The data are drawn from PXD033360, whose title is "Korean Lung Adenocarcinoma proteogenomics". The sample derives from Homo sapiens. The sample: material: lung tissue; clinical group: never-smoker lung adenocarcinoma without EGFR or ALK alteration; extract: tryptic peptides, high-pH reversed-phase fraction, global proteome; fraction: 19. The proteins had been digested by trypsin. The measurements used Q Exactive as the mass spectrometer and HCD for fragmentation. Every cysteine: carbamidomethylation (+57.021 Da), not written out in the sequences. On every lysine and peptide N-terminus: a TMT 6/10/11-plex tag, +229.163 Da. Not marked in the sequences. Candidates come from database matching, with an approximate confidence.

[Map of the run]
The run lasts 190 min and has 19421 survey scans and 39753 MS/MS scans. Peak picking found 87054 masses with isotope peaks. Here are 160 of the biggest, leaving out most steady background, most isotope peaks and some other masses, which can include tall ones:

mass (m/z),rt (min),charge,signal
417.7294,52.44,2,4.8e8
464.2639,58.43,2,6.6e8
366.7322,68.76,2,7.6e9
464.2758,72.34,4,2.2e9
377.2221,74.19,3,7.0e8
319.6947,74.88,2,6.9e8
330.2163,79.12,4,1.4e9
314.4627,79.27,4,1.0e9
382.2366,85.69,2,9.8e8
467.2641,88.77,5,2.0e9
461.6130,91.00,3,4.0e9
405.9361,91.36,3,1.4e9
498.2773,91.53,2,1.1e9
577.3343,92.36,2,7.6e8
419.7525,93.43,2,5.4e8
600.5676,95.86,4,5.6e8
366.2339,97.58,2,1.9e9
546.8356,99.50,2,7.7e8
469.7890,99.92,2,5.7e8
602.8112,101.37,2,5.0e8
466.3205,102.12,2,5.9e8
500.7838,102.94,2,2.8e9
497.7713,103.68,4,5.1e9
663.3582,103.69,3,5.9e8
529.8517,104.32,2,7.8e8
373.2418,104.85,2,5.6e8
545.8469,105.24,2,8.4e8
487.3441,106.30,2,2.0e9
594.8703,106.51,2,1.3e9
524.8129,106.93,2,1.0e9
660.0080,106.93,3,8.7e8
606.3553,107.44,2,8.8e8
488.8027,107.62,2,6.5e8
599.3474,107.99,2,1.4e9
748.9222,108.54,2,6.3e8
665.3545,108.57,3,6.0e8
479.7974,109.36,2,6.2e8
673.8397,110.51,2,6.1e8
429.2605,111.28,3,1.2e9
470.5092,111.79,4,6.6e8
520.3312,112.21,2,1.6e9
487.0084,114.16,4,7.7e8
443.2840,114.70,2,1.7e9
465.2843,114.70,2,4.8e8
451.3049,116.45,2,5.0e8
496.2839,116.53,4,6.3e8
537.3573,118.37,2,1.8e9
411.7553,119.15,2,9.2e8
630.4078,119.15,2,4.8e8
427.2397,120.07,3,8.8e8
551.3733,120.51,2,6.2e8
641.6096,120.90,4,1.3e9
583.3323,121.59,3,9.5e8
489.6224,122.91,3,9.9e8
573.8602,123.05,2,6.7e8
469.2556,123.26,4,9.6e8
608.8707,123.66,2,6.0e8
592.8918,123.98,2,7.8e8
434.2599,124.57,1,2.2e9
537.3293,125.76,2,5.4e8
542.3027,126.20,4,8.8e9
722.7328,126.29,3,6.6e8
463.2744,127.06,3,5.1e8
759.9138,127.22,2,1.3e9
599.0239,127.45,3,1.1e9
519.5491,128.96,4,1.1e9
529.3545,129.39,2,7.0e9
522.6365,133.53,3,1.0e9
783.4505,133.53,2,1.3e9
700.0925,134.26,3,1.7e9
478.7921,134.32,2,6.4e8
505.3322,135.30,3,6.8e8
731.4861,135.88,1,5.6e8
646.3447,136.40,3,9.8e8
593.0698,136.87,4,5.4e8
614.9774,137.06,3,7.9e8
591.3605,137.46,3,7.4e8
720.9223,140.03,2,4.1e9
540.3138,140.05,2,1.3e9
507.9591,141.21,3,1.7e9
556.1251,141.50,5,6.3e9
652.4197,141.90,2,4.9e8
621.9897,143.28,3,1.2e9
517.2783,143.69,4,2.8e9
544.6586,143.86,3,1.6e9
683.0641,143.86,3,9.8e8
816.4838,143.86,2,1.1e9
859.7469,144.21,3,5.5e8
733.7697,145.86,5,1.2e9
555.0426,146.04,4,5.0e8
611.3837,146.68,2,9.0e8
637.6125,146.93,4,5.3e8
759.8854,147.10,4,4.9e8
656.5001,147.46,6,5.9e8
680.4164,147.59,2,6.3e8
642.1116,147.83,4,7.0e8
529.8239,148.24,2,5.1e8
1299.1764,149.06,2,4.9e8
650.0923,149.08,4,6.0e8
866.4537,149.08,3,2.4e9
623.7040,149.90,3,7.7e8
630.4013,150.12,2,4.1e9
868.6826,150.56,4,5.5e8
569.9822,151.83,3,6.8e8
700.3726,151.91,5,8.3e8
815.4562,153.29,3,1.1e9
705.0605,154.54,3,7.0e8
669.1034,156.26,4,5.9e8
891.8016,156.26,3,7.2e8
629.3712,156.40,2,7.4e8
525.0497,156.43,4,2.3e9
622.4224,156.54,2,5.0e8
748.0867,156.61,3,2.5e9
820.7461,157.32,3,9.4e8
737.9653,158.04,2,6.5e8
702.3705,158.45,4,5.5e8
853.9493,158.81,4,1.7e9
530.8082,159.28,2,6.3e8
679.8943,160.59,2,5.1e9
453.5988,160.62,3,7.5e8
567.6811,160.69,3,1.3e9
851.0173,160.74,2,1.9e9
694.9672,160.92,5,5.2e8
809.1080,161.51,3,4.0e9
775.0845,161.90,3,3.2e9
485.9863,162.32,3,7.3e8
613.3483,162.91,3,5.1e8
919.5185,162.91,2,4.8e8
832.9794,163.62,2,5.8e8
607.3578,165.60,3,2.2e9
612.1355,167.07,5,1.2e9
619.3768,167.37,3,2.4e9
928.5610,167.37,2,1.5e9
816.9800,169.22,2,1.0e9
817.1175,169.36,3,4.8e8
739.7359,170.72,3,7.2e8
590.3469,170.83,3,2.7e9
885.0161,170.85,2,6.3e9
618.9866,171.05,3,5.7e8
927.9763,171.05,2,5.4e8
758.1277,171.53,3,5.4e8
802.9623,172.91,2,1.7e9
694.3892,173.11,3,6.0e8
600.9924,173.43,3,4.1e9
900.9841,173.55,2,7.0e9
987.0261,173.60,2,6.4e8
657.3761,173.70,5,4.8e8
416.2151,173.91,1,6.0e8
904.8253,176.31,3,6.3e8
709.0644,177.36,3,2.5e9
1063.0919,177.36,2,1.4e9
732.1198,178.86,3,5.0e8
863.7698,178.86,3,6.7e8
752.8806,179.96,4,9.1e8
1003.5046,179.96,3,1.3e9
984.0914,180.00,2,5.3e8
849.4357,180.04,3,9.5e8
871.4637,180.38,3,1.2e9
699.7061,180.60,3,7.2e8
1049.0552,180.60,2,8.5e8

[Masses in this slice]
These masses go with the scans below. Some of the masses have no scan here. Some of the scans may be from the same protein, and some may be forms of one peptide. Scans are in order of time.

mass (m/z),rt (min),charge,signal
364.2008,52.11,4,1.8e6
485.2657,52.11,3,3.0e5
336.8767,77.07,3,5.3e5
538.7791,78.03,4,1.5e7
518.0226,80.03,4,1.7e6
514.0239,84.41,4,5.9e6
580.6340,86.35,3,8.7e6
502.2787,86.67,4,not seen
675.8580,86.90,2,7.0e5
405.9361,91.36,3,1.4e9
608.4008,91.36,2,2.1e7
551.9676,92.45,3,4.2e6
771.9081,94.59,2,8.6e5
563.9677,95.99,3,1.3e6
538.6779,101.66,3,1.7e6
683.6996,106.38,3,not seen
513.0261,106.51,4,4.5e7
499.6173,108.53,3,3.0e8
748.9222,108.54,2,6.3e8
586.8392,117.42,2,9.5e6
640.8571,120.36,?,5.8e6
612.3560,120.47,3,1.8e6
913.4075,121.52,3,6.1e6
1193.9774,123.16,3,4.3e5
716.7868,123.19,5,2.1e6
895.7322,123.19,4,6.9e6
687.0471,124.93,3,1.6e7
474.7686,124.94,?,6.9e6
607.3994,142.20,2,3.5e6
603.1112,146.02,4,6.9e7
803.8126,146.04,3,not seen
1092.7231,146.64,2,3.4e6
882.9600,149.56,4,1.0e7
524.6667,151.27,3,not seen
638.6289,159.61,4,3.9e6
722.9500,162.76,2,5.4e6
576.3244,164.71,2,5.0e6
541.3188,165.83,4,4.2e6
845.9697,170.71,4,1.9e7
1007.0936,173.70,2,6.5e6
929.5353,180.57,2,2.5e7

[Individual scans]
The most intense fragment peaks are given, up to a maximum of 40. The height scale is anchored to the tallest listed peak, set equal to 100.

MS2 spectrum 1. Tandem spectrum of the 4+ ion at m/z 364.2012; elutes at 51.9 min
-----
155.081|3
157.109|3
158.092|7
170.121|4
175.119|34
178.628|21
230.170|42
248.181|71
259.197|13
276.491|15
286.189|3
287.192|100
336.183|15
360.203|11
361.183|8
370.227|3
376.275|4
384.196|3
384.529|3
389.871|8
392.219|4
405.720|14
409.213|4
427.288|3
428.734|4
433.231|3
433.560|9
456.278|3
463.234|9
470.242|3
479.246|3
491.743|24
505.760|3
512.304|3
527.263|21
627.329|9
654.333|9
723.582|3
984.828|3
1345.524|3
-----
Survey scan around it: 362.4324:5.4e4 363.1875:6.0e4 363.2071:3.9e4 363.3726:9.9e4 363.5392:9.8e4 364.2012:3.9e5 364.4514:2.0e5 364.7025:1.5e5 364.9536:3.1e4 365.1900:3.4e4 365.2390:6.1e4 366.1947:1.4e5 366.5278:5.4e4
Match: GPAGDRGPRGER (probable, 85%)
Protein: Collagen alpha-2(I) chain (COL1A2, P08123)
Marked peaks:
y1: 175.119
y3: 361.183
y6 2+: 336.183
y7 3+: 276.491
y11 3+: 389.871
b1: 287.192
b4: 512.304
b5: 627.329
b6 2+: 392.219
y1-H2O: 157.109
y1-NH3: 158.092
y6-NH3: 654.333
y7-NH3 2+: 405.720
y8-NH3 2+: 463.234
y9-NH3 2+: 491.743
y10-NH3 2+: 527.263
a1: 259.197
a3: 427.288
GP internal: 155.081
tag ion: 230.170

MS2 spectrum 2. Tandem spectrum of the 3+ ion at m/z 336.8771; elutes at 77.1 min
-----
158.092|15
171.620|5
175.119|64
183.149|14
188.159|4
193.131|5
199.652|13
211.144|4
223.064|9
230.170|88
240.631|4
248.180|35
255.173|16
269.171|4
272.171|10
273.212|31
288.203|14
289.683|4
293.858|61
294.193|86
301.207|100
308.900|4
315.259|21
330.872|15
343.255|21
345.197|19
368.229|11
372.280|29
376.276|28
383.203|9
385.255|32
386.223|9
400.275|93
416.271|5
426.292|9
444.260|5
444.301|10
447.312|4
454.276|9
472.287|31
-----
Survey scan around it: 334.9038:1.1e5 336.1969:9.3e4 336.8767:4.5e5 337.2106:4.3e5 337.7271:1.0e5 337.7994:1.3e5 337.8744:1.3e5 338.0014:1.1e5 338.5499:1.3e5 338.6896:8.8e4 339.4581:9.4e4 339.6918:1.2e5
Match: AVHSPIR (secure, 99%)
Protein: [F-actin]-monooxygenase MICAL3 (MICAL3, Q7RTP6)
Marked peaks:
y1: 175.119
y2: 288.203
y3: 385.255
y3 2+: 193.131
y4: 472.287
b1: 301.207
b2: 400.275
b3 2+: 269.171
y1-NH3: 158.092
y3-NH3: 368.229
y4-H2O: 454.276
a1: 273.212
a2: 372.280
parent-H2O 3+: 330.872
PI-CO internal: 183.149
PI internal: 211.144
tag ion: 230.170

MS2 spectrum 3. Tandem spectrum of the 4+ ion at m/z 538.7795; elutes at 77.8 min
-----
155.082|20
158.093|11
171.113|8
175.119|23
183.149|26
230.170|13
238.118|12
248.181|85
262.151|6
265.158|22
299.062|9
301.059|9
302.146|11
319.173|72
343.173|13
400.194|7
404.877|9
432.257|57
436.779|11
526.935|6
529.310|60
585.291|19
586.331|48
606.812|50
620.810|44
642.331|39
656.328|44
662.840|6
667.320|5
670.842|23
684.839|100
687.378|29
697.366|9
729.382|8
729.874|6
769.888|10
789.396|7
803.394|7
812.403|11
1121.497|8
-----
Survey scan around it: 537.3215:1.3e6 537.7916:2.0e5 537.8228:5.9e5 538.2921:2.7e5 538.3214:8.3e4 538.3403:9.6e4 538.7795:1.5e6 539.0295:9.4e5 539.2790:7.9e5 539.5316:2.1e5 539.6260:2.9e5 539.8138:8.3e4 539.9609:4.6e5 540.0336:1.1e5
Match: GERGPP[Oxidation]GESGAAGPTGPIGSR (favoured, 70%)
Protein: Collagen alpha-2(I) chain (COL1A2, P08123), if the peptide is right
Marked peaks:
y1: 175.119
y2: 262.151
y3: 319.173
y4: 432.257
y5: 529.310
y5 2+: 265.158
y6: 586.331
y7: 687.378
b10 2+: 585.291
b11 2+: 620.810
b12 2+: 656.328
b13 2+: 684.839
b16 2+: 812.403
y1-NH3: 158.093
y3-NH3: 302.146
b16-H2O 2+: 803.394
GP internal: 155.082
IG internal: 171.113
ERG internal: 343.173
tag ion: 230.170

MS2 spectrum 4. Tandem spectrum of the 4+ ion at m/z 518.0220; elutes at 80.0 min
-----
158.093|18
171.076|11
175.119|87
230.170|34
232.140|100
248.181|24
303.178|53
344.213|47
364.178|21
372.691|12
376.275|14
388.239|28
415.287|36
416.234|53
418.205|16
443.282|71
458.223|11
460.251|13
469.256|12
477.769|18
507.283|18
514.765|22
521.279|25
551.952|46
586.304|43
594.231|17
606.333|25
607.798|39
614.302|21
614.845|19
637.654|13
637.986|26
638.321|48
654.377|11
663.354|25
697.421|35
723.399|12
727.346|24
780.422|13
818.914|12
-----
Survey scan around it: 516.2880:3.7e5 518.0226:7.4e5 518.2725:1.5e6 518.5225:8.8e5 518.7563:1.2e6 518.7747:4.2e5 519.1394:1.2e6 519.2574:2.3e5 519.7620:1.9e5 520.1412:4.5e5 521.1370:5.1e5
Match: GEP[Oxidation]GLRGEIGNP[Oxidation]GRDGAR (favoured, 75%)
Protein: Collagen alpha-2(I) chain (COL1A2, P08123), if the peptide is right
Marked peaks:
y1: 175.119
y3: 303.178
y4: 418.205
y7 2+: 372.691
y9 2+: 458.223
y10 2+: 514.765
y12 2+: 607.798
y16 3+: 551.952
b2: 416.234
b4: 586.304
b8 2+: 521.279
b10 2+: 606.333
b11 2+: 663.354
y1-NH3: 158.093
y6-NH3: 614.302
y7-NH3: 727.346
y7-NH3 2+: 364.178
y16-NH3 2+: 818.914
a2: 388.239
P[Oxidation]G internal: 171.076
tag ion: 230.170

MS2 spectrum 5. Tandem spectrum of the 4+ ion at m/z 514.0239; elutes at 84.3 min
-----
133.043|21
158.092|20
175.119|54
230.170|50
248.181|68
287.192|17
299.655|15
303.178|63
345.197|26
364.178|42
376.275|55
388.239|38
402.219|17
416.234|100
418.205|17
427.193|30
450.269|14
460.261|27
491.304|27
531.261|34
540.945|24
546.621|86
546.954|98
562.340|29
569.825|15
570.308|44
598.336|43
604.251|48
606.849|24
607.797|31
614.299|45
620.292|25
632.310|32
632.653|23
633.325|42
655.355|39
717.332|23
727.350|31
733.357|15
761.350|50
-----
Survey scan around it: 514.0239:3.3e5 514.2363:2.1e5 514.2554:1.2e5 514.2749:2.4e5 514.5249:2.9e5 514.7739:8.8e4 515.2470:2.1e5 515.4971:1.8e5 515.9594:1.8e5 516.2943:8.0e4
Match: GEPGLRGEIGNP[Oxidation]GRDGAR (favoured, 70%)
Protein: Collagen alpha-2(I) chain (COL1A2, P08123), if the peptide is right
Marked peaks:
y1: 175.119
y3: 303.178
y4: 418.205
y12 2+: 607.797
y16 3+: 546.621
b1: 287.192
b2: 416.234
b4: 570.308
b9 2+: 569.825
b10 2+: 598.336
b11 2+: 655.355
y1-NH3: 158.092
y6-NH3: 614.299
y7-NH3: 727.350
y7-NH3 2+: 364.178
a2: 388.239
tag ion: 230.170
y16 3+ iso1: 546.954

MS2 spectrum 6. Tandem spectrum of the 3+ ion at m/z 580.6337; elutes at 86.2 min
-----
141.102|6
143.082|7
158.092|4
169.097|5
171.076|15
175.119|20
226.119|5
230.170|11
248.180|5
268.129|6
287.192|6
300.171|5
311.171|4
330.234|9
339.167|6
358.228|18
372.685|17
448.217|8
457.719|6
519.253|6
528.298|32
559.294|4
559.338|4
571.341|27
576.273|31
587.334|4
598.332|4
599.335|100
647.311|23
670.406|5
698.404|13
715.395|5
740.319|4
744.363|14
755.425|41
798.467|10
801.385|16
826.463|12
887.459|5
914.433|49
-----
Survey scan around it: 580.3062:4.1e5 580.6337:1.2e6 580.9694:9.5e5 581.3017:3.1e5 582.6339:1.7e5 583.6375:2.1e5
Match: GAP[Oxidation]GAVGAP[Oxidation]GPAGATGDR (favoured, 75%)
Protein: Collagen alpha-2(I) chain (COL1A2, P08123), if the peptide is right
Marked peaks:
y1: 175.119
y4: 448.217
y5: 519.253
y6: 576.273
y7: 647.311
y8: 744.363
y8 2+: 372.685
y9: 801.385
y10: 914.433
y10 2+: 457.719
b1: 287.192
b2: 358.228
b4: 528.298
b5: 599.335
b6: 698.404
b7: 755.425
b8: 826.463
y1-NH3: 158.092
a2: 330.234
a5: 571.341
a6: 670.406
a8: 798.467
PA-CO internal: 141.102
P[Oxidation]G-CO internal: 143.082
PA internal: 169.097
P[Oxidation]G internal: 171.076
GPA internal: 226.119
P[Oxidation]GP internal: 268.129
AP[Oxidation]GP internal: 339.167
tag ion: 230.170

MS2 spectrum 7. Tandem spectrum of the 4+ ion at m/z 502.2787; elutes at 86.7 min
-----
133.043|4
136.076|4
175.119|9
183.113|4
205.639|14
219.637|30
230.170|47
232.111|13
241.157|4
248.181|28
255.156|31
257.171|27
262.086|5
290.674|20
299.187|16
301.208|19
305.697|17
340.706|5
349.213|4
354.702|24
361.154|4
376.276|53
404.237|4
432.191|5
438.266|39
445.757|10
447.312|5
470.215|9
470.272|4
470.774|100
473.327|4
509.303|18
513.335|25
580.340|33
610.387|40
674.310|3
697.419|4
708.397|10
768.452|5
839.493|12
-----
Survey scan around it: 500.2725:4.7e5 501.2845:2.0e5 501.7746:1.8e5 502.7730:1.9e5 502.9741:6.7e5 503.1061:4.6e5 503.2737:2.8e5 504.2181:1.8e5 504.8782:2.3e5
Match: AHAAQVTCVAASPHK (secure, 99%)
Protein: Methylosome protein WDR77 (WDR77, Q9BQA1)
Marked peaks:
y1: 376.276
y2: 513.335
y2 2+: 257.171
y3: 610.387
y3 2+: 305.697
y4: 697.419
y4 2+: 349.213
y5: 768.452
y6: 839.493
b1: 301.208
b2: 438.266
b2 2+: 219.637
b3: 509.303
b3 2+: 255.156
b4: 580.340
b4 2+: 290.674
b5: 708.397
b5 2+: 354.702
b6 2+: 404.237
b7-H2O 2+: 445.757
TC internal: 262.086
VTC internal: 361.154
TCVA internal: 432.191
Imm-C(cam): 133.043
tag ion: 230.170

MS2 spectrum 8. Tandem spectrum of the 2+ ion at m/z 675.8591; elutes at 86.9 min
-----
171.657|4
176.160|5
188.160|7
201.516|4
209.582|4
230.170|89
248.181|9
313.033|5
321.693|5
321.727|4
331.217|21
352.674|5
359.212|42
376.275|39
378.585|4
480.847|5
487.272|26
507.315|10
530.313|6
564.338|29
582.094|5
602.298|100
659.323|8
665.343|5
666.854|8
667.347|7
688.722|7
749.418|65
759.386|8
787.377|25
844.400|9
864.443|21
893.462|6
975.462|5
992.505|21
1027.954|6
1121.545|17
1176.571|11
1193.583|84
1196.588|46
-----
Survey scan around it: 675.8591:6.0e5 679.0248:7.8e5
Match: EQDGQGMK (secure, 99%)
Protein: Protein unc-93 homolog B1 (UNC93B1, Q9H1C4)
Marked peaks:
y1: 376.275
y2: 507.315
y3: 564.338
y5: 749.418
y6: 864.443
y7: 992.505
b1: 359.212
b2: 487.272
b3: 602.298
b4: 659.323
b5: 787.377
b6: 844.400
a1: 331.217
a5: 759.386
parent-H2O 2+: 666.854
parent-NH3 2+: 667.347
tag ion: 230.170

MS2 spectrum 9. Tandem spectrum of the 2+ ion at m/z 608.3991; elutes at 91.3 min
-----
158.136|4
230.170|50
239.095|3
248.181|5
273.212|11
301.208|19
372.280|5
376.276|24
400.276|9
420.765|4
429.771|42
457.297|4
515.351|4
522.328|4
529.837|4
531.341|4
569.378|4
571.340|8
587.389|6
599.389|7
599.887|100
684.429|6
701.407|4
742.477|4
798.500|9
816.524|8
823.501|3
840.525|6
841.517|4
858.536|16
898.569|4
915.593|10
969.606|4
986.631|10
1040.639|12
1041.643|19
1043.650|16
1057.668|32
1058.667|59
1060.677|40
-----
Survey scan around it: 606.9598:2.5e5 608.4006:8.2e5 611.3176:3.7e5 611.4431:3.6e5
Match: AVGNLRK (secure, 99%)
Protein: Serotransferrin (TF, P02787)
Marked peaks:
y1: 376.276
y5: 816.524
y6: 915.593
b1: 301.208
b2: 400.276
b3: 457.297
b4: 571.340
b5: 684.429
b6: 840.525
b6 2+: 420.765
y2-NH3: 515.351
y4-NH3: 742.477
y6-NH3: 898.569
b6-NH3: 823.501
a1: 273.212
a2: 372.280
parent-H2O 2+: 599.389
parent-NH3 2+: 599.887
tag ion: 230.170

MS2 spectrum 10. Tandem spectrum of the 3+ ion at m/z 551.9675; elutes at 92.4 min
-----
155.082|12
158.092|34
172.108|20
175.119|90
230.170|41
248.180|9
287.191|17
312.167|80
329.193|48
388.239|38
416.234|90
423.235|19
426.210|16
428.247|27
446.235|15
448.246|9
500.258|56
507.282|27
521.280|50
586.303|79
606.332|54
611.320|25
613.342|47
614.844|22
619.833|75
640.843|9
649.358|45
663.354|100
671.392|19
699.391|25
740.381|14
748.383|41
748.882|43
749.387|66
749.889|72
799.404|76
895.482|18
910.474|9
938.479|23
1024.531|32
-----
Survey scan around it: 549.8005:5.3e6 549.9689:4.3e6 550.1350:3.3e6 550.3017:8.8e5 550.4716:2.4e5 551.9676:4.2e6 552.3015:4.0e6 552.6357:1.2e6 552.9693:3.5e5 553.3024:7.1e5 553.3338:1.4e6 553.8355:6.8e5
Match: GEP[Oxidation]GLRGEIGNPGR (favoured, 75%)
Protein: Collagen alpha-2(I) chain (COL1A2, P08123), if the peptide is right
Marked peaks:
y1: 175.119
y3: 329.193
y5: 500.258
y6: 613.342
y8: 799.404
y12 2+: 619.833
b1: 287.191
b2: 416.234
b4: 586.303
b5: 699.391
b6 2+: 428.247
b8 2+: 521.280
b10 2+: 606.332
b11 2+: 663.354
y1-NH3: 158.092
y3-NH3: 312.167
y4-NH3: 426.210
y9-NH3: 938.479
y12-NH3 2+: 611.320
b7-NH3: 895.482
b7-NH3 2+: 448.246
b8-NH3: 1024.531
a2: 388.239
a5: 671.392
PG internal: 155.082
tag ion: 230.170

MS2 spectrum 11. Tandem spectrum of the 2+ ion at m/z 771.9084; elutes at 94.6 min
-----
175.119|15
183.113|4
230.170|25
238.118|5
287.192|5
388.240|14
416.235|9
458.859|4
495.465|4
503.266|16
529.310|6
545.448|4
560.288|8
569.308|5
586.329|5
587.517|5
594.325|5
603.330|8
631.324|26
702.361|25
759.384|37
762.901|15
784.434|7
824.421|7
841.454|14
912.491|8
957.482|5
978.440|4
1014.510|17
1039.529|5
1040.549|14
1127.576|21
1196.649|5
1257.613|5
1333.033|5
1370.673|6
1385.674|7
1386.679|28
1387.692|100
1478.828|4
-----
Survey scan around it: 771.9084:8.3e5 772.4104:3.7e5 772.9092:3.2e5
Match: GESGAAGPTGPIGSR (secure, 99%)
Protein: Collagen alpha-2(I) chain (COL1A2, P08123)
Marked peaks:
y1: 175.119
y5: 529.310
y6: 586.329
y8: 784.434
y9: 841.454
y10: 912.491
y12: 1040.549
y13: 1127.576
b1: 287.192
b2: 416.235
b3: 503.266
b4: 560.288
b5: 631.324
b6: 702.361
b7: 759.384
b9: 957.482
b10: 1014.510
y6-NH3: 569.308
y9-NH3: 824.421
a2: 388.240
a5: 603.330
parent-H2O 2+: 762.901
tag ion: 230.170

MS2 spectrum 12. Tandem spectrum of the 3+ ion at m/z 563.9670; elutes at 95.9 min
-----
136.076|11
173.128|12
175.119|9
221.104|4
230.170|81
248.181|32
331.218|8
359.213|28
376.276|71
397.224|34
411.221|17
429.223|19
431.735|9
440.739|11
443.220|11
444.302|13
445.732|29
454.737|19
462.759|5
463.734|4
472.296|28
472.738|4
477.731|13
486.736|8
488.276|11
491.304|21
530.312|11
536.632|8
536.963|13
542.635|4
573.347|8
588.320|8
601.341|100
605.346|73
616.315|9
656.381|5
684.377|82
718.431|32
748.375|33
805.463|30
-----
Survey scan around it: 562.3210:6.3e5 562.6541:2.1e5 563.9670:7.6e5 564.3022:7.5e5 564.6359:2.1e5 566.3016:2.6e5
Match: EIEM[Oxidation]HSINDK (secure, 99%)
Protein: 3-ketodihydrosphingosine reductase (KDSR, Q06136)
Marked peaks:
y1: 376.276
y2: 491.304
y3: 605.346
y4: 718.431
y5: 805.463
b1: 359.213
b2: 472.296
b3: 601.341
b4: 748.375
b5 2+: 443.220
b6 2+: 486.736
y3-NH3: 588.320
y6-H2O 2+: 462.759
b4-CH4SO: 684.377
b6-H2O 2+: 477.731
a1: 331.218
a2: 444.302
a3: 573.347
parent-CH4SO 3+: 542.635
tag ion: 230.170

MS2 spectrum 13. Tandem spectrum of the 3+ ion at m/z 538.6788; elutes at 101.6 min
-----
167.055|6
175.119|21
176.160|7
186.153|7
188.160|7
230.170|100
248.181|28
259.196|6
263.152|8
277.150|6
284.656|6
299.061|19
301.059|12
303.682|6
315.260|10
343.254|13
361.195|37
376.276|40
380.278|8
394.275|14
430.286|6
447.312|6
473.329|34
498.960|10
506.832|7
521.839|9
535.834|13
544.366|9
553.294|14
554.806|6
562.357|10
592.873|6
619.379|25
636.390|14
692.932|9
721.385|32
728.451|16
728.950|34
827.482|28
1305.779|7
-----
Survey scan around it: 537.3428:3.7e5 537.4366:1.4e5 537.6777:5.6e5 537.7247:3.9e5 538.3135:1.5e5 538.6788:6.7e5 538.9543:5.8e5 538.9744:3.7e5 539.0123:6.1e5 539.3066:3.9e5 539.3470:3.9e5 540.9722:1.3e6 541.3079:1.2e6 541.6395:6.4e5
Match: ISKPGEAPK (secure, 99%)
Protein: E3 ubiquitin-protein ligase UBR2 (UBR2, Q8IWV8)
Marked peaks:
y1: 376.276
y2: 473.329
y3: 544.366
y6: 827.482
y7 2+: 592.873
y8 2+: 636.390
b1: 343.254
b2: 430.286
b3 2+: 394.275
b6 2+: 535.834
a1: 315.260
tag ion: 230.170

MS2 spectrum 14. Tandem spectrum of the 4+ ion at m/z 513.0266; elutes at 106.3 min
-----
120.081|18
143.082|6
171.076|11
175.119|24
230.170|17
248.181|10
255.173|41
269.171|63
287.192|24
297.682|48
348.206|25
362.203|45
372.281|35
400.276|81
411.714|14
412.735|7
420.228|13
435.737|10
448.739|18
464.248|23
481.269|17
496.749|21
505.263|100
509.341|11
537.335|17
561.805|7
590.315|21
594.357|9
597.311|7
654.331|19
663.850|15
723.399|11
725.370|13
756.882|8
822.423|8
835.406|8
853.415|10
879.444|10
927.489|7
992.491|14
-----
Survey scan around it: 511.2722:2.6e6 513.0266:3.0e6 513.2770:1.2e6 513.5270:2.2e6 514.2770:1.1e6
Match: GLHGEFGLP[Oxidation]GPAGPRGER (probable, 90%)
Protein: Collagen alpha-2(I) chain (COL1A2, P08123)
Marked peaks:
y1: 175.119
y8 2+: 420.228
y9 2+: 448.739
y10 2+: 505.263
y11 2+: 561.805
y12 2+: 590.315
y13 2+: 663.850
y15 2+: 756.882
b1: 287.192
b2: 400.276
b3: 537.335
b3 2+: 269.171
b4: 594.357
b4 2+: 297.682
b5: 723.399
b5 2+: 362.203
b6 2+: 435.737
b7: 927.489
b7 2+: 464.248
y5-NH3: 597.311
y6-NH3: 654.331
y7-NH3: 725.370
y8-NH3: 822.423
y8-NH3 2+: 411.714
y9-NH3: 879.444
y10-NH3: 992.491
y10-NH3 2+: 496.749
a2: 372.281
a3: 509.341
P[Oxidation]G-CO internal: 143.082
P[Oxidation]G internal: 171.076
Imm-F: 120.081
tag ion: 230.170

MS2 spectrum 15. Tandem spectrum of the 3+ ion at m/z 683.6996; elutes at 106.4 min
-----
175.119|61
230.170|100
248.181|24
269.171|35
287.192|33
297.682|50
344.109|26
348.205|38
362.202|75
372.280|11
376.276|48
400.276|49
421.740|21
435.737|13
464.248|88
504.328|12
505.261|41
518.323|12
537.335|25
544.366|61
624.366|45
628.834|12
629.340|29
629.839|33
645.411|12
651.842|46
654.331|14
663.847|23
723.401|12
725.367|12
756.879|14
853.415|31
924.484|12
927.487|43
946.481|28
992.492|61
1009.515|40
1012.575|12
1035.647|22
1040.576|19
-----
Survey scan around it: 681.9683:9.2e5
Same neutral mass as scan 14, in a different charge state and at about the same time. Shared peaks include that scan's b5 2+, b6 2+, b7, b7 2+, y1, y10 2+, y13 2+ and y15 2+.
Match: GLHGEFGLP[Oxidation]GPAGPRGER (favoured, 70%)
Protein: Collagen alpha-2(I) chain (COL1A2, P08123), if the peptide is right
Marked peaks:
y1: 175.119
y10: 1009.515
y10 2+: 505.261
y13 2+: 663.847
y15 2+: 756.879
b1: 287.192
b2: 400.276
b3: 537.335
b3 2+: 269.171
b4 2+: 297.682
b5: 723.401
b5 2+: 362.202
b6 2+: 435.737
b7: 927.487
b7 2+: 464.248
b8: 1040.576
y6-NH3: 654.331
y7-NH3: 725.367
y10-NH3: 992.492
a2: 372.280
a8: 1012.575
tag ion: 230.170

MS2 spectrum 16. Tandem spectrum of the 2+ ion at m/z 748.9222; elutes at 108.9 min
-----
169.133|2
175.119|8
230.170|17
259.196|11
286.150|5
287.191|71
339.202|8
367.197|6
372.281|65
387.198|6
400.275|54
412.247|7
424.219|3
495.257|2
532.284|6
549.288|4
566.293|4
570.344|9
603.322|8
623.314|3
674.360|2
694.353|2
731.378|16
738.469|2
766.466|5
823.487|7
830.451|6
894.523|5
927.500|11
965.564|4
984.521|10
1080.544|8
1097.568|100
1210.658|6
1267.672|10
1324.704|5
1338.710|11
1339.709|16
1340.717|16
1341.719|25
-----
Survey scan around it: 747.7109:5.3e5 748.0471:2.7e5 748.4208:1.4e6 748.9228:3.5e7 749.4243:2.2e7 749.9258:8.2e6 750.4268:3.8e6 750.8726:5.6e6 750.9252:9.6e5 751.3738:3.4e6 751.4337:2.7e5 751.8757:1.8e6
Match: GIP[Oxidation]GPVGAAGATGAR (probable, 90%)
Protein: Collagen alpha-2(I) chain (COL1A2, P08123)
Marked peaks:
y1: 175.119
y6: 532.284
y7: 603.322
y8: 674.360
y9: 731.378
y10: 830.451
y11: 927.500
y12: 984.521
y13: 1097.568
y13 2+: 549.288
y14: 1210.658
b1: 287.191
b2: 400.275
b4: 570.344
b6: 766.466
b7: 823.487
b8: 894.523
b9: 965.564
y3-NH3: 286.150
y4-NH3: 387.198
y13-NH3: 1080.544
a1: 259.196
a2: 372.281
a6: 738.469
P[Oxidation]GPV internal: 367.197
P[Oxidation]GPVG internal: 424.219
P[Oxidation]GPVGA internal: 495.257
tag ion: 230.170

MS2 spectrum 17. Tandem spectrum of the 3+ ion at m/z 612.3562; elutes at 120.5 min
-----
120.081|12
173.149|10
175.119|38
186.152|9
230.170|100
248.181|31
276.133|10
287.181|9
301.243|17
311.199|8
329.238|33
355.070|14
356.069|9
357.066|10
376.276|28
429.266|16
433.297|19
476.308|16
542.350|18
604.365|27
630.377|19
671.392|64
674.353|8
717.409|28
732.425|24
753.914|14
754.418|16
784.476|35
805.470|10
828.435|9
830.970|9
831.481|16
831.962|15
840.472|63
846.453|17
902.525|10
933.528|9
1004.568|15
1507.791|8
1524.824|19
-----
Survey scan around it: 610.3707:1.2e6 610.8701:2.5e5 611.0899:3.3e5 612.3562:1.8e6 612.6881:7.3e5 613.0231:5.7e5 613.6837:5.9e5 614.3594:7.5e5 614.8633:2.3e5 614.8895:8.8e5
Match: VFQQVAQASKDR (secure, 99%)
Protein: Plasminogen activator inhibitor 1 (SERPINE1, P05121)
Marked peaks:
y1: 175.119
y5: 805.470
y6: 933.528
y7: 1004.568
y11 2+: 753.914
b1: 329.238
b2: 476.308
b3: 604.365
b4: 732.425
b5: 831.481
b6: 902.525
b11 2+: 830.970
y3-NH3: 630.377
y4-NH3: 717.409
a1: 301.243
Imm-F: 120.081
tag ion: 230.170
y11 2+ iso1: 754.418

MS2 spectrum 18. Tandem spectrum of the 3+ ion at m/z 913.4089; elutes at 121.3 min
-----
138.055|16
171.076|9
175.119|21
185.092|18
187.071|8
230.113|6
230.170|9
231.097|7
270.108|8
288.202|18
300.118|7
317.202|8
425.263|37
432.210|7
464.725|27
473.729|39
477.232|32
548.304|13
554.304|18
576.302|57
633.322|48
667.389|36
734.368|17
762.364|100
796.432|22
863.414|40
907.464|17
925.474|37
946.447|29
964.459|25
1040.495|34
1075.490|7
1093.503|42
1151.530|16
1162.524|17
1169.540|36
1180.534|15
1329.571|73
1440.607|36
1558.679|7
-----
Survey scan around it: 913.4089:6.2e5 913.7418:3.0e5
Match: SCVGETTESTQCEDEELEHLR (secure, 99%)
Protein: Complement component C7 (C7, P10643)
Marked peaks:
y1: 175.119
y2: 288.202
y3: 425.263
y4: 554.304
y5: 667.389
y6: 796.432
y7: 925.474
y8: 1040.495
y9: 1169.540
y10: 1329.571
y12: 1558.679
b1: 317.202
b2: 477.232
b3: 576.302
b4: 633.322
b5: 762.364
b6: 863.414
b7: 964.459
b8: 1093.503
b9: 1180.534
y7-H2O: 907.464
y9-H2O: 1151.530
y11-NH3: 1440.607
b7-H2O: 946.447
b8-H2O: 1075.490
b9-H2O: 1162.524
a3: 548.304
a5: 734.368
GE internal: 187.071
TQ internal: 230.113
ET internal: 231.097
tag ion: 230.170

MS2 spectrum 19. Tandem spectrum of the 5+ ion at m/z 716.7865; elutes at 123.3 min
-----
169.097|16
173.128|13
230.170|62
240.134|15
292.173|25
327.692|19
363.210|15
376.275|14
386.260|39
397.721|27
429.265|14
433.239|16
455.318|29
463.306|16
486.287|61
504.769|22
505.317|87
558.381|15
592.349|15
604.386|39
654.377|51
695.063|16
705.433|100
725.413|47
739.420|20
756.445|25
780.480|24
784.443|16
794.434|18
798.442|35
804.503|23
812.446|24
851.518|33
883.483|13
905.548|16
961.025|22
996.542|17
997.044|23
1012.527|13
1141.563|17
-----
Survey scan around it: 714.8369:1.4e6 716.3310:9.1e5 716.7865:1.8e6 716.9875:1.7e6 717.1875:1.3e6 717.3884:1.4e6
Match: AQGPAASAEEPKPVEAPAANSDQTVTVKE (secure, 99%)
Protein: Brain acid soluble protein 1 (BASP1, P80723)
Marked peaks:
y2: 505.317
y3: 604.386
y4: 705.433
y5: 804.503
y6: 905.548
b2: 429.265
b3: 486.287
b5: 654.377
b6: 725.413
b7: 812.446
b8: 883.483
b9: 1012.527
b10: 1141.563
b12 2+: 798.442
b15 2+: 961.025
b16 2+: 996.542
b7-H2O: 794.434
PA internal: 169.097
PAA internal: 240.134
PK internal: 455.318
TVK internal: 558.381
PKPVE internal: 780.480
PKPVEA internal: 851.518
tag ion: 230.170
b16 2+ iso1: 997.044

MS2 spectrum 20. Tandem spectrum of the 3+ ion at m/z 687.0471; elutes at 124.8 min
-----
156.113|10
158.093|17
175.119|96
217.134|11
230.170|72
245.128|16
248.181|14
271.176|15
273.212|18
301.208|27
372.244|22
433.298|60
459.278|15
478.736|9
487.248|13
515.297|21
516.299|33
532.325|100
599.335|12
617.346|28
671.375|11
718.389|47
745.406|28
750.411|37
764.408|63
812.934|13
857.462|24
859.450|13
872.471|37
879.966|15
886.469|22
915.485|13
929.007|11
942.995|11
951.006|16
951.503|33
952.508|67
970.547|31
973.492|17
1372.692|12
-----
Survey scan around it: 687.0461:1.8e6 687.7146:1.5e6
Match: AASGTQNNVLRGEPFIR (secure, 99%)
Protein: Complement component C7 (C7, P10643)
Marked peaks:
y1: 175.119
y4: 532.325
y6: 718.389
y16 2+: 879.966
b1: 301.208
b2: 372.244
b3: 459.278
b4: 516.299
b5: 617.346
b6: 745.406
b7: 859.450
b8: 973.492
b11 2+: 671.375
b13 2+: 764.408
b14 2+: 812.934
b15 2+: 886.469
y1-NH3: 158.093
y2-NH3: 271.176
y4-NH3: 515.297
y7-NH3: 857.462
y8-NH3: 970.547
b5-H2O: 599.335
a1: 273.212
PF-CO internal: 217.134
PF internal: 245.128
tag ion: 230.170

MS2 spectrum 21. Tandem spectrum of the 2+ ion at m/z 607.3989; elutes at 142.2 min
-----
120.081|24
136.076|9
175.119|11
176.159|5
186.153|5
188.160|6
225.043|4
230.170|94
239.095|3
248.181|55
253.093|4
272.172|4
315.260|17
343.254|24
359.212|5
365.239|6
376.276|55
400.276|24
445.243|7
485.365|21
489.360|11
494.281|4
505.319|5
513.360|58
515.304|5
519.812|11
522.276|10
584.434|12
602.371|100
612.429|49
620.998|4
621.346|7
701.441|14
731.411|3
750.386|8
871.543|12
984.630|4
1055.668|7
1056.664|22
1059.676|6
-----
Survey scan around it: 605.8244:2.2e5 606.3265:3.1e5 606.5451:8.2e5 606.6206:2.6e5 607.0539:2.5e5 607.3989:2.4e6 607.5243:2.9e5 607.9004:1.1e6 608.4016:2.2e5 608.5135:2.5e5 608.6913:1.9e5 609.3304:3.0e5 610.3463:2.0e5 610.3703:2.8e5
Match: LGLVPEK (secure, 99%)
Protein: N-acetyllactosaminide beta-1,3-N-acetylglucosaminyltransferase 2 (B3GNT2, Q9NY97)
Marked peaks:
y1: 376.276
y2: 505.319
y3: 602.371
y4: 701.441
y6: 871.543
b1: 343.254
b2: 400.276
b3: 513.360
b4: 612.429
a1: 315.260
a3: 485.365
a4: 584.434
tag ion: 230.170

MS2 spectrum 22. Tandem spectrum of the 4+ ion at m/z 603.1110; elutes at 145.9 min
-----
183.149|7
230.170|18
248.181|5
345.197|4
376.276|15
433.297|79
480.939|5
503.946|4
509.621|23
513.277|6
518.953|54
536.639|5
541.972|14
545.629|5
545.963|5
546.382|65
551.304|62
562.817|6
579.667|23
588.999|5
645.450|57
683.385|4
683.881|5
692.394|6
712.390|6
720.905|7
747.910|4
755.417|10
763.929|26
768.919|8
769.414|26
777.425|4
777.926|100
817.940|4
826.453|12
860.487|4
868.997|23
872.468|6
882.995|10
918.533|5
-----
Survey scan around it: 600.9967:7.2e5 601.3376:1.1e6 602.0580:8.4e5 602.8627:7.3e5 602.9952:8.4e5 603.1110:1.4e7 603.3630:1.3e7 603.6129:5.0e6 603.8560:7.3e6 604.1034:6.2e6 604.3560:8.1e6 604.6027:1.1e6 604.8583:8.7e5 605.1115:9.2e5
Match: DRIEEIRLEGNPIVLGK (secure, 99%)
Protein: Mimecan (OGN, P20774)
Marked peaks:
y1: 376.276
y2: 433.297
y3: 546.382
y4: 645.450
b1: 345.197
b5: 872.468
b9 2+: 692.394
b10 2+: 720.905
b10 3+: 480.939
b11 2+: 777.926
b11 3+: 518.953
b12 2+: 826.453
b12 3+: 551.304
b13 2+: 882.995
b13 3+: 588.999
b7-NH3 2+: 562.817
b9-H2O 2+: 683.385
b9-NH3 2+: 683.881
b10-NH3 2+: 712.390
b11-H2O 2+: 768.919
b11-NH3 2+: 769.414
b12-NH3 2+: 817.940
tag ion: 230.170

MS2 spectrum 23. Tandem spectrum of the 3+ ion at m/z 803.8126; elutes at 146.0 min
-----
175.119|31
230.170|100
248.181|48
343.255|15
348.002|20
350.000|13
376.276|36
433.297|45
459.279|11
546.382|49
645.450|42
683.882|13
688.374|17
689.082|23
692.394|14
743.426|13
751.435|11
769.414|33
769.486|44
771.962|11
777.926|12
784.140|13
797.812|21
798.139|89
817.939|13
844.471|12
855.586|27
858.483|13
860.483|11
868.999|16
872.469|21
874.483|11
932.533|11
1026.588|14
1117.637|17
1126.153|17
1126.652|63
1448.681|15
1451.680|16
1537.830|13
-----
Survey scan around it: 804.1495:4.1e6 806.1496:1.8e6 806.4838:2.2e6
Same neutral mass as scan 22, at another charge and at about the same time. Recurring here: that scan's b5, b9 2+, b11 2+, y1, y2, y3 and y4.
Match: DRIEEIRLEGNPIVLGK (secure, 99%)
Protein: Mimecan (OGN, P20774)
Marked peaks:
y1: 376.276
y2: 433.297
y3: 546.382
y4: 645.450
y6: 855.586
y12 2+: 769.486
y16 3+: 689.082
b4: 743.426
b5: 872.469
b9 2+: 692.394
b11 2+: 777.926
b14 2+: 932.533
b9-NH3 2+: 683.882
b11-NH3: 1537.830
b11-NH3 2+: 769.414
b12-NH3 2+: 817.939
b13-NH3 2+: 874.483
a5: 844.471
parent-H2O 3+: 797.812
parent-NH3 3+: 798.139
tag ion: 230.170

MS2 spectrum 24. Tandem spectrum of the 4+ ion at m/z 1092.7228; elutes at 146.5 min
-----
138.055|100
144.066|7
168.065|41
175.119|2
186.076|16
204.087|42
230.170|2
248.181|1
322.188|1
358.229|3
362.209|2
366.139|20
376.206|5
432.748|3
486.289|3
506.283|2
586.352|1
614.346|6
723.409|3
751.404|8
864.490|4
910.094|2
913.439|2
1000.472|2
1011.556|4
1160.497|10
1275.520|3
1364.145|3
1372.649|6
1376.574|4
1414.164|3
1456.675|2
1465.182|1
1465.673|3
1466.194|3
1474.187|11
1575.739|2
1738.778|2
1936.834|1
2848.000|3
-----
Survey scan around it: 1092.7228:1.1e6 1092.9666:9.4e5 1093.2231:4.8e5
Match: no reliable match

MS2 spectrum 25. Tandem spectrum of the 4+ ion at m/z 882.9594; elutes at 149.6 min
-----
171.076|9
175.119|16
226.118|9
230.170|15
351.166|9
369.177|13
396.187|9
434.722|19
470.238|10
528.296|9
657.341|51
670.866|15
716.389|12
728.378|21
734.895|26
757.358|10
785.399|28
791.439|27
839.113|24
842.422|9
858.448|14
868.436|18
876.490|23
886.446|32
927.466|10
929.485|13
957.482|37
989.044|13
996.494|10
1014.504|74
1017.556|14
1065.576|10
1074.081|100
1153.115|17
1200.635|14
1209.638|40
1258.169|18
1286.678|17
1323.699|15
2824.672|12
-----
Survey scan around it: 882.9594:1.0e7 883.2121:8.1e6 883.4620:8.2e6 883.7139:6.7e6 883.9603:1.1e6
Match: GPSGEAGTAGPP[Oxidation]GTP[Oxidation]GPQGLLGAP[Oxidation]GILGLP[Oxidation]GSRGER (uncertain, 40%)
Protein: Collagen alpha-2(I) chain (COL1A2, P08123), if the peptide is right
Marked peaks:
y1: 175.119
y13 2+: 670.866
y15 2+: 734.895
y16 2+: 791.439
y18 2+: 876.490
y20 2+: 989.044
y21 2+: 1017.556
y22 2+: 1074.081
y22 3+: 716.389
y24 2+: 1153.115
y25 2+: 1209.638
y26 2+: 1258.169
y26 3+: 839.113
y27 2+: 1286.678
b4: 528.296
b5: 657.341
b6: 728.378
b7: 785.399
b8: 886.446
b9: 957.482
b10: 1014.504
y7-NH3: 757.358
y9-NH3: 927.466
y13-NH3: 1323.699
y22-NH3 2+: 1065.576
y25-H2O 2+: 1200.635
b8-H2O: 868.436
b10-H2O: 996.494
a8: 858.448
a9: 929.485
P[Oxidation]G internal: 171.076
PQ internal: 226.118
PP[Oxidation]GT internal: 369.177
P[Oxidation]GPQ internal: 396.187
tag ion: 230.170

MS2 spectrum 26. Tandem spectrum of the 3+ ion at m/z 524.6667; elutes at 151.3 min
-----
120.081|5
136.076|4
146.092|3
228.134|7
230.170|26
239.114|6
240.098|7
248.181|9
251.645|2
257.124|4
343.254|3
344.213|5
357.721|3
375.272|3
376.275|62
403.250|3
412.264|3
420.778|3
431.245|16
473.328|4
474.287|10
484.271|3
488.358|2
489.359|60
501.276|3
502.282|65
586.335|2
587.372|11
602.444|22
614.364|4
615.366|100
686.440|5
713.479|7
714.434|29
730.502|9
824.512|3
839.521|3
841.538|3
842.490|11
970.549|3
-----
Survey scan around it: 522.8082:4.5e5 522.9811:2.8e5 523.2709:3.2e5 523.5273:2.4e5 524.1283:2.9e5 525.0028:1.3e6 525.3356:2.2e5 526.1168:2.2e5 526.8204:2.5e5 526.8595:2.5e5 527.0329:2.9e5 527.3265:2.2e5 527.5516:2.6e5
Match: NSALVQQLIK (secure, 99%)
Protein: Serine/threonine-protein phosphatase 6 regulatory subunit 3 (PPP6R3, Q5H9R7)
Marked peaks:
y1: 376.275
y2: 489.359
y3: 602.444
y4: 730.502
b1: 344.213
b2: 431.245
b3: 502.282
b4: 615.366
b5: 714.434
b6: 842.490
b7: 970.549
y4-NH3: 713.479
y5-NH3: 841.538
b3-H2O: 484.271
a2: 403.250
a3: 474.287
a4: 587.372
a5: 686.440
VQ internal: 228.134
QQ internal: 257.124
tag ion: 230.170

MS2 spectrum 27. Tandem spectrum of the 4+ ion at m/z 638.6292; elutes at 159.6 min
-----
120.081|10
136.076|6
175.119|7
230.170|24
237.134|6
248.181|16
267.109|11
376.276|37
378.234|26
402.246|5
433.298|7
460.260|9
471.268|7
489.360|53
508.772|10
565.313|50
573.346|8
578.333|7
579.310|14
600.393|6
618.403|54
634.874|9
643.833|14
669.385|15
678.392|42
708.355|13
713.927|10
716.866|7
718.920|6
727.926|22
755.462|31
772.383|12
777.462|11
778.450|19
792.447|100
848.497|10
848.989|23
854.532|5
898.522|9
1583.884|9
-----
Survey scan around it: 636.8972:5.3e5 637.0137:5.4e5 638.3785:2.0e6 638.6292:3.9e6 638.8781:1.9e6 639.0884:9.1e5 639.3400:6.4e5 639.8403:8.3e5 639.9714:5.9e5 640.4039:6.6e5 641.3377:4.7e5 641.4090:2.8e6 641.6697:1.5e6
Match: TELPRDTLLSVEIVHELK with an M+1 precursor (secure, 99%)
Protein: Cap-specific mRNA (nucleoside-2'-O-)-methyltransferase 1 (CMTR1, Q8N1G2)
Marked peaks:
y1: 376.276
y2: 489.360
y3: 618.403
y4: 755.462
y4 2+: 378.234
y5: 854.532
b2: 460.260
b3: 573.346
b6 2+: 471.268
b8 2+: 578.333
b9 2+: 634.874
b10 2+: 678.392
b11 2+: 727.926
b12: 1583.884
b12 2+: 792.447
b13 2+: 848.989
b14 2+: 898.522
y3-H2O: 600.393
b10-H2O 2+: 669.385
b11-H2O 2+: 718.920
VH internal: 237.134
HE internal: 267.109
tag ion: 230.170

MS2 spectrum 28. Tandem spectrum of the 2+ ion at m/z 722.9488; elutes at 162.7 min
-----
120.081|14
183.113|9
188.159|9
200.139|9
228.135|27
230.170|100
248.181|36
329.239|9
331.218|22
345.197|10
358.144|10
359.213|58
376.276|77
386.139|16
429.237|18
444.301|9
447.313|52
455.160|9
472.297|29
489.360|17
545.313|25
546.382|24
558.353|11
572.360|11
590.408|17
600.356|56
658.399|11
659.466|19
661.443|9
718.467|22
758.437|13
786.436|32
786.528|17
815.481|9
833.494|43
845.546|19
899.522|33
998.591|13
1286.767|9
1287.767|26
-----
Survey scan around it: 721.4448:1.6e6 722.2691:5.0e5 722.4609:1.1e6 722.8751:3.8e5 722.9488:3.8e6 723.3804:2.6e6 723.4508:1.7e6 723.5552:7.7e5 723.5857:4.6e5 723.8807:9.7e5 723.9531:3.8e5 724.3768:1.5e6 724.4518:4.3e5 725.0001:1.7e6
Match: ELQWLVAK (secure, 99%)
Protein: Protein unc-13 homolog D (UNC13D, Q70J99)
Marked peaks:
y1: 376.276
y2: 447.313
y3: 546.382
y4: 659.466
y5: 845.546
b1: 359.213
b2: 472.297
b3: 600.356
b4: 786.436
b5: 899.522
b6: 998.591
a1: 331.218
a2: 444.301
a3: 572.360
a4: 758.437
tag ion: 230.170

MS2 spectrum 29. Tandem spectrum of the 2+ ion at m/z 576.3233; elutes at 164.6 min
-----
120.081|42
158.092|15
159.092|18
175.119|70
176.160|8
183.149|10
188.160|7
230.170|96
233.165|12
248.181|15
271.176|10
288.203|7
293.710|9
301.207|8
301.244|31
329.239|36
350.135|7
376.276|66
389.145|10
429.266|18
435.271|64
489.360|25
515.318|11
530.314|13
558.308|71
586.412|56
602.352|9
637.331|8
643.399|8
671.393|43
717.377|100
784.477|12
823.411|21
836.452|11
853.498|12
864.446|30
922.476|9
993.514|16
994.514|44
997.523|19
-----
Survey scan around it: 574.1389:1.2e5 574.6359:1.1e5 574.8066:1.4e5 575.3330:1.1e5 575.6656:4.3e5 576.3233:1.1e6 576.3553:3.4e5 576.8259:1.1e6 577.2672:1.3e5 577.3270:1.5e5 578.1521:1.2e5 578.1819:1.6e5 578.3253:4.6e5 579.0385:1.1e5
Match: VWSDFLR (secure, 99%)
Protein: Protein misato homolog 1 (MSTO1, Q9BUK6)
Marked peaks:
y1: 175.119
y2: 288.203
y3: 435.271
y5: 637.331
y6: 823.411
b1: 329.239
b2: 515.318
b3: 602.352
b4: 717.377
b5: 864.446
y1-NH3: 158.092
y2-NH3: 271.176
a1: 301.244
a5: 836.452
SDF internal: 350.135
WSD internal: 389.145
Imm-F: 120.081
Imm-W: 159.092
tag ion: 230.170

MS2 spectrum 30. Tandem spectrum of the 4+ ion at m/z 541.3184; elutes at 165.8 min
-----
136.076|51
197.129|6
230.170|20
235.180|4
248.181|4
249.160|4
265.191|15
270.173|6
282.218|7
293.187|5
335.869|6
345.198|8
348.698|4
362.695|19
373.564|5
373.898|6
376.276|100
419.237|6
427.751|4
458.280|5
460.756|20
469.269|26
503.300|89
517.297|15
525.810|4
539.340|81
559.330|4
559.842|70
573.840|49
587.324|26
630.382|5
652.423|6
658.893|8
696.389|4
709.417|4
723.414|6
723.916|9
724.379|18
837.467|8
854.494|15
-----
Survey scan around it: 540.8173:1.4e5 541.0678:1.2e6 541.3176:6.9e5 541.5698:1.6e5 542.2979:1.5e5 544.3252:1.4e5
Match: DLEHLM[Oxidation]LLIGELYK with an M+1 precursor (probable, 90%)
Protein: Nuclear pore complex protein Nup205 (NUP205, Q92621)
Marked peaks:
y1: 376.276
y2: 539.340
y2 2+: 270.173
y3: 652.423
b1: 345.198
b2: 458.280
b3: 587.324
b4: 724.379
b4 2+: 362.695
b5: 837.467
b5 2+: 419.237
a3: 559.330
a4: 696.389
Imm-Y: 136.076
tag ion: 230.170

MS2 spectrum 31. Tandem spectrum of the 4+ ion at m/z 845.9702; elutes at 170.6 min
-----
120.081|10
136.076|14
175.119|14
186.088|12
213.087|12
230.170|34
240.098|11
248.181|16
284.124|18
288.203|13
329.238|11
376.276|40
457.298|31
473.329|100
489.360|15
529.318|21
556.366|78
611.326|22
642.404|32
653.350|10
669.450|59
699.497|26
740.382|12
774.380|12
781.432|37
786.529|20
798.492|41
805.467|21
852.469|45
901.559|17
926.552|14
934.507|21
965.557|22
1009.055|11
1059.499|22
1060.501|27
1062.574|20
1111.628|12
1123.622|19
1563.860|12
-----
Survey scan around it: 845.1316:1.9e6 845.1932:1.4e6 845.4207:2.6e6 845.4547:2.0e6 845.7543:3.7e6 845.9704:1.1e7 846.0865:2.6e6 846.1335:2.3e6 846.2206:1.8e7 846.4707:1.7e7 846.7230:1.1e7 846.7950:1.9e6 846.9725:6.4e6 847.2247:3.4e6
Match: VGAVLEQGQLQNTLHAQLQSALAGLGHEIR (secure, 99%)
Protein: Protein unc-13 homolog D (UNC13D, Q70J99)
Marked peaks:
y1: 175.119
y2: 288.203
y5: 611.326
y7: 781.432
y8: 852.469
y9: 965.557
y11: 1123.622
y15: 1563.860
b1: 329.238
b3: 457.298
b4: 556.366
b5: 669.450
b6: 798.492
b7: 926.552
b9: 1111.628
b17 2+: 1009.055
QG internal: 186.088
tag ion: 230.170

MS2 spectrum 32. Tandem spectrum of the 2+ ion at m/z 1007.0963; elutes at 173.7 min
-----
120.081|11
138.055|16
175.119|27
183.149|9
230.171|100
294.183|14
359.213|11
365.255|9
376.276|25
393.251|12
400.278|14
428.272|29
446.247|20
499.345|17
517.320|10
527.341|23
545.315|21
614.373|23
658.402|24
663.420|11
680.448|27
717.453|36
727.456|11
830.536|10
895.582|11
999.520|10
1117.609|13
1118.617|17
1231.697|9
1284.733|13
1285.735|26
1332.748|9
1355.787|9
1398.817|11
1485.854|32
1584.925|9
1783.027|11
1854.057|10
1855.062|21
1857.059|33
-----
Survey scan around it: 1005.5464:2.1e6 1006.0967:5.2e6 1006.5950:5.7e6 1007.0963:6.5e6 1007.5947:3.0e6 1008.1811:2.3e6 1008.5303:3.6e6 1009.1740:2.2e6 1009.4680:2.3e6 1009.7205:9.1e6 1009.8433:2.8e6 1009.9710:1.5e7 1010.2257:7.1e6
Match: ESVLPEDAILPLMK (probable, 90%)
Protein: Protein unc-13 homolog D (UNC13D, Q70J99)
Marked peaks:
y1: 376.276
y4: 717.453
y5: 830.536
y10: 1355.787
b1: 359.213
b2: 446.247
b3: 545.315
b4: 658.402
b7: 999.520
a3: 517.320
tag ion: 230.171

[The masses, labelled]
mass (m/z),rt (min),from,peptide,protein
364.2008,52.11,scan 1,GPAGDRGPRGER,COL1A2
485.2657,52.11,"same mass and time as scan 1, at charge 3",GPAGDRGPRGER,COL1A2
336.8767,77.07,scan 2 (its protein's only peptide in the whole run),AVHSPIR,MICAL3 (rests on one peptide)
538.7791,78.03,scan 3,GERGPP[Oxidation]GESGAAGPTGPIGSR (uncertain),"COL1A2, if the peptide is right"
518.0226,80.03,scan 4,GEP[Oxidation]GLRGEIGNP[Oxidation]GRDGAR (uncertain),"COL1A2, if the peptide is right"
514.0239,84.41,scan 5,GEPGLRGEIGNP[Oxidation]GRDGAR (uncertain),"COL1A2, if the peptide is right"
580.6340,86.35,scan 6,GAP[Oxidation]GAVGAP[Oxidation]GPAGATGDR (uncertain),"COL1A2, if the peptide is right"
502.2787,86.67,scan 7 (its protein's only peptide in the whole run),AHAAQVTCVAASPHK,WDR77 (rests on one peptide)
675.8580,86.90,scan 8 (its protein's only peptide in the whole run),EQDGQGMK,UNC93B1 (rests on one peptide)
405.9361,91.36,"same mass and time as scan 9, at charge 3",AVGNLRK,TF
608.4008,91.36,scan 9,AVGNLRK,TF
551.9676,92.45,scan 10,GEP[Oxidation]GLRGEIGNPGR (uncertain),"COL1A2, if the peptide is right"
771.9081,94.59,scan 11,GESGAAGPTGPIGSR,COL1A2
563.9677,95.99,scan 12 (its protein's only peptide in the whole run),EIEM[Oxidation]HSINDK,KDSR (rests on one peptide)
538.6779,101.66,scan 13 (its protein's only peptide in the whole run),ISKPGEAPK,UBR2 (rests on one peptide)
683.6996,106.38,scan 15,GLHGEFGLP[Oxidation]GPAGPRGER (uncertain),"COL1A2, if the peptide is right"
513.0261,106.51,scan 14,GLHGEFGLP[Oxidation]GPAGPRGER,COL1A2
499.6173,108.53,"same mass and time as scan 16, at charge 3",GIP[Oxidation]GPVGAAGATGAR,COL1A2
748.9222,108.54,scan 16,GIP[Oxidation]GPVGAAGATGAR,COL1A2
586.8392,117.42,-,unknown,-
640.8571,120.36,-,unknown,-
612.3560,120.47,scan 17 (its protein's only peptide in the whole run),VFQQVAQASKDR,SERPINE1 (rests on one peptide)
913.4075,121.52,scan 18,SCVGETTESTQCEDEELEHLR,C7
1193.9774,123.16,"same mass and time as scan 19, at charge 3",AQGPAASAEEPKPVEAPAANSDQTVTVKE,BASP1
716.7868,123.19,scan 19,AQGPAASAEEPKPVEAPAANSDQTVTVKE,BASP1
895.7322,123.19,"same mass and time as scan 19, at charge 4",AQGPAASAEEPKPVEAPAANSDQTVTVKE,BASP1
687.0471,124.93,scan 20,AASGTQNNVLRGEPFIR,C7
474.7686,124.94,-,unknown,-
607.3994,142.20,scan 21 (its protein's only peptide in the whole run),LGLVPEK,B3GNT2 (rests on one peptide)
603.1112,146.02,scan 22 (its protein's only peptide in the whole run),DRIEEIRLEGNPIVLGK,OGN (rests on one peptide)
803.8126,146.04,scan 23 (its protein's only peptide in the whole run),DRIEEIRLEGNPIVLGK,OGN (rests on one peptide)
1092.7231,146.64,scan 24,unknown,-
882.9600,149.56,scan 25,GPSGEAGTAGPP[Oxidation]GTP[Oxidation]GPQGLLGAP[Oxidation]GILGLP[Oxidation]GSRGER (only a guess),"COL1A2, if the peptide is right"
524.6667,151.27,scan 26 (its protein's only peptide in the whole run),NSALVQQLIK,PPP6R3 (rests on one peptide)
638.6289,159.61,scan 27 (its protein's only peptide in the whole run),TELPRDTLLSVEIVHELK with an M+1 precursor,CMTR1 (rests on one peptide)
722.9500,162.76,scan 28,ELQWLVAK,UNC13D
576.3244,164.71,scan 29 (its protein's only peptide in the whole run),VWSDFLR,MSTO1 (rests on one peptide)
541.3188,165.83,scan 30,DLEHLM[Oxidation]LLIGELYK with an M+1 precursor,NUP205
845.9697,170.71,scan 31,VGAVLEQGQLQNTLHAQLQSALAGLGHEIR,UNC13D
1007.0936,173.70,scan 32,ESVLPEDAILPLMK,UNC13D
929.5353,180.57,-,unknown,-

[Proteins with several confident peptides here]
- Scans 1, 11, 14 and 16: 4 peptides of Collagen alpha-2(I) chain (COL1A2, P08123). These scans cover residues 33-44, 328-342, 574-591 and 595-609 of its 1366 residues. Scans 3, 4, 5, 6, 10, 15 and 25 may belong here too.
- Scans 18 and 20: 2 peptides of Complement component C7 (C7, P10643). These scans cover residues 362-378 and 534-554 of its 843 residues.
- Scans 28, 31 and 32: 3 peptides of Protein unc-13 homolog D (UNC13D, Q70J99). These scans cover residues 528-535, 728-757 and 783-796 of its 1090 residues.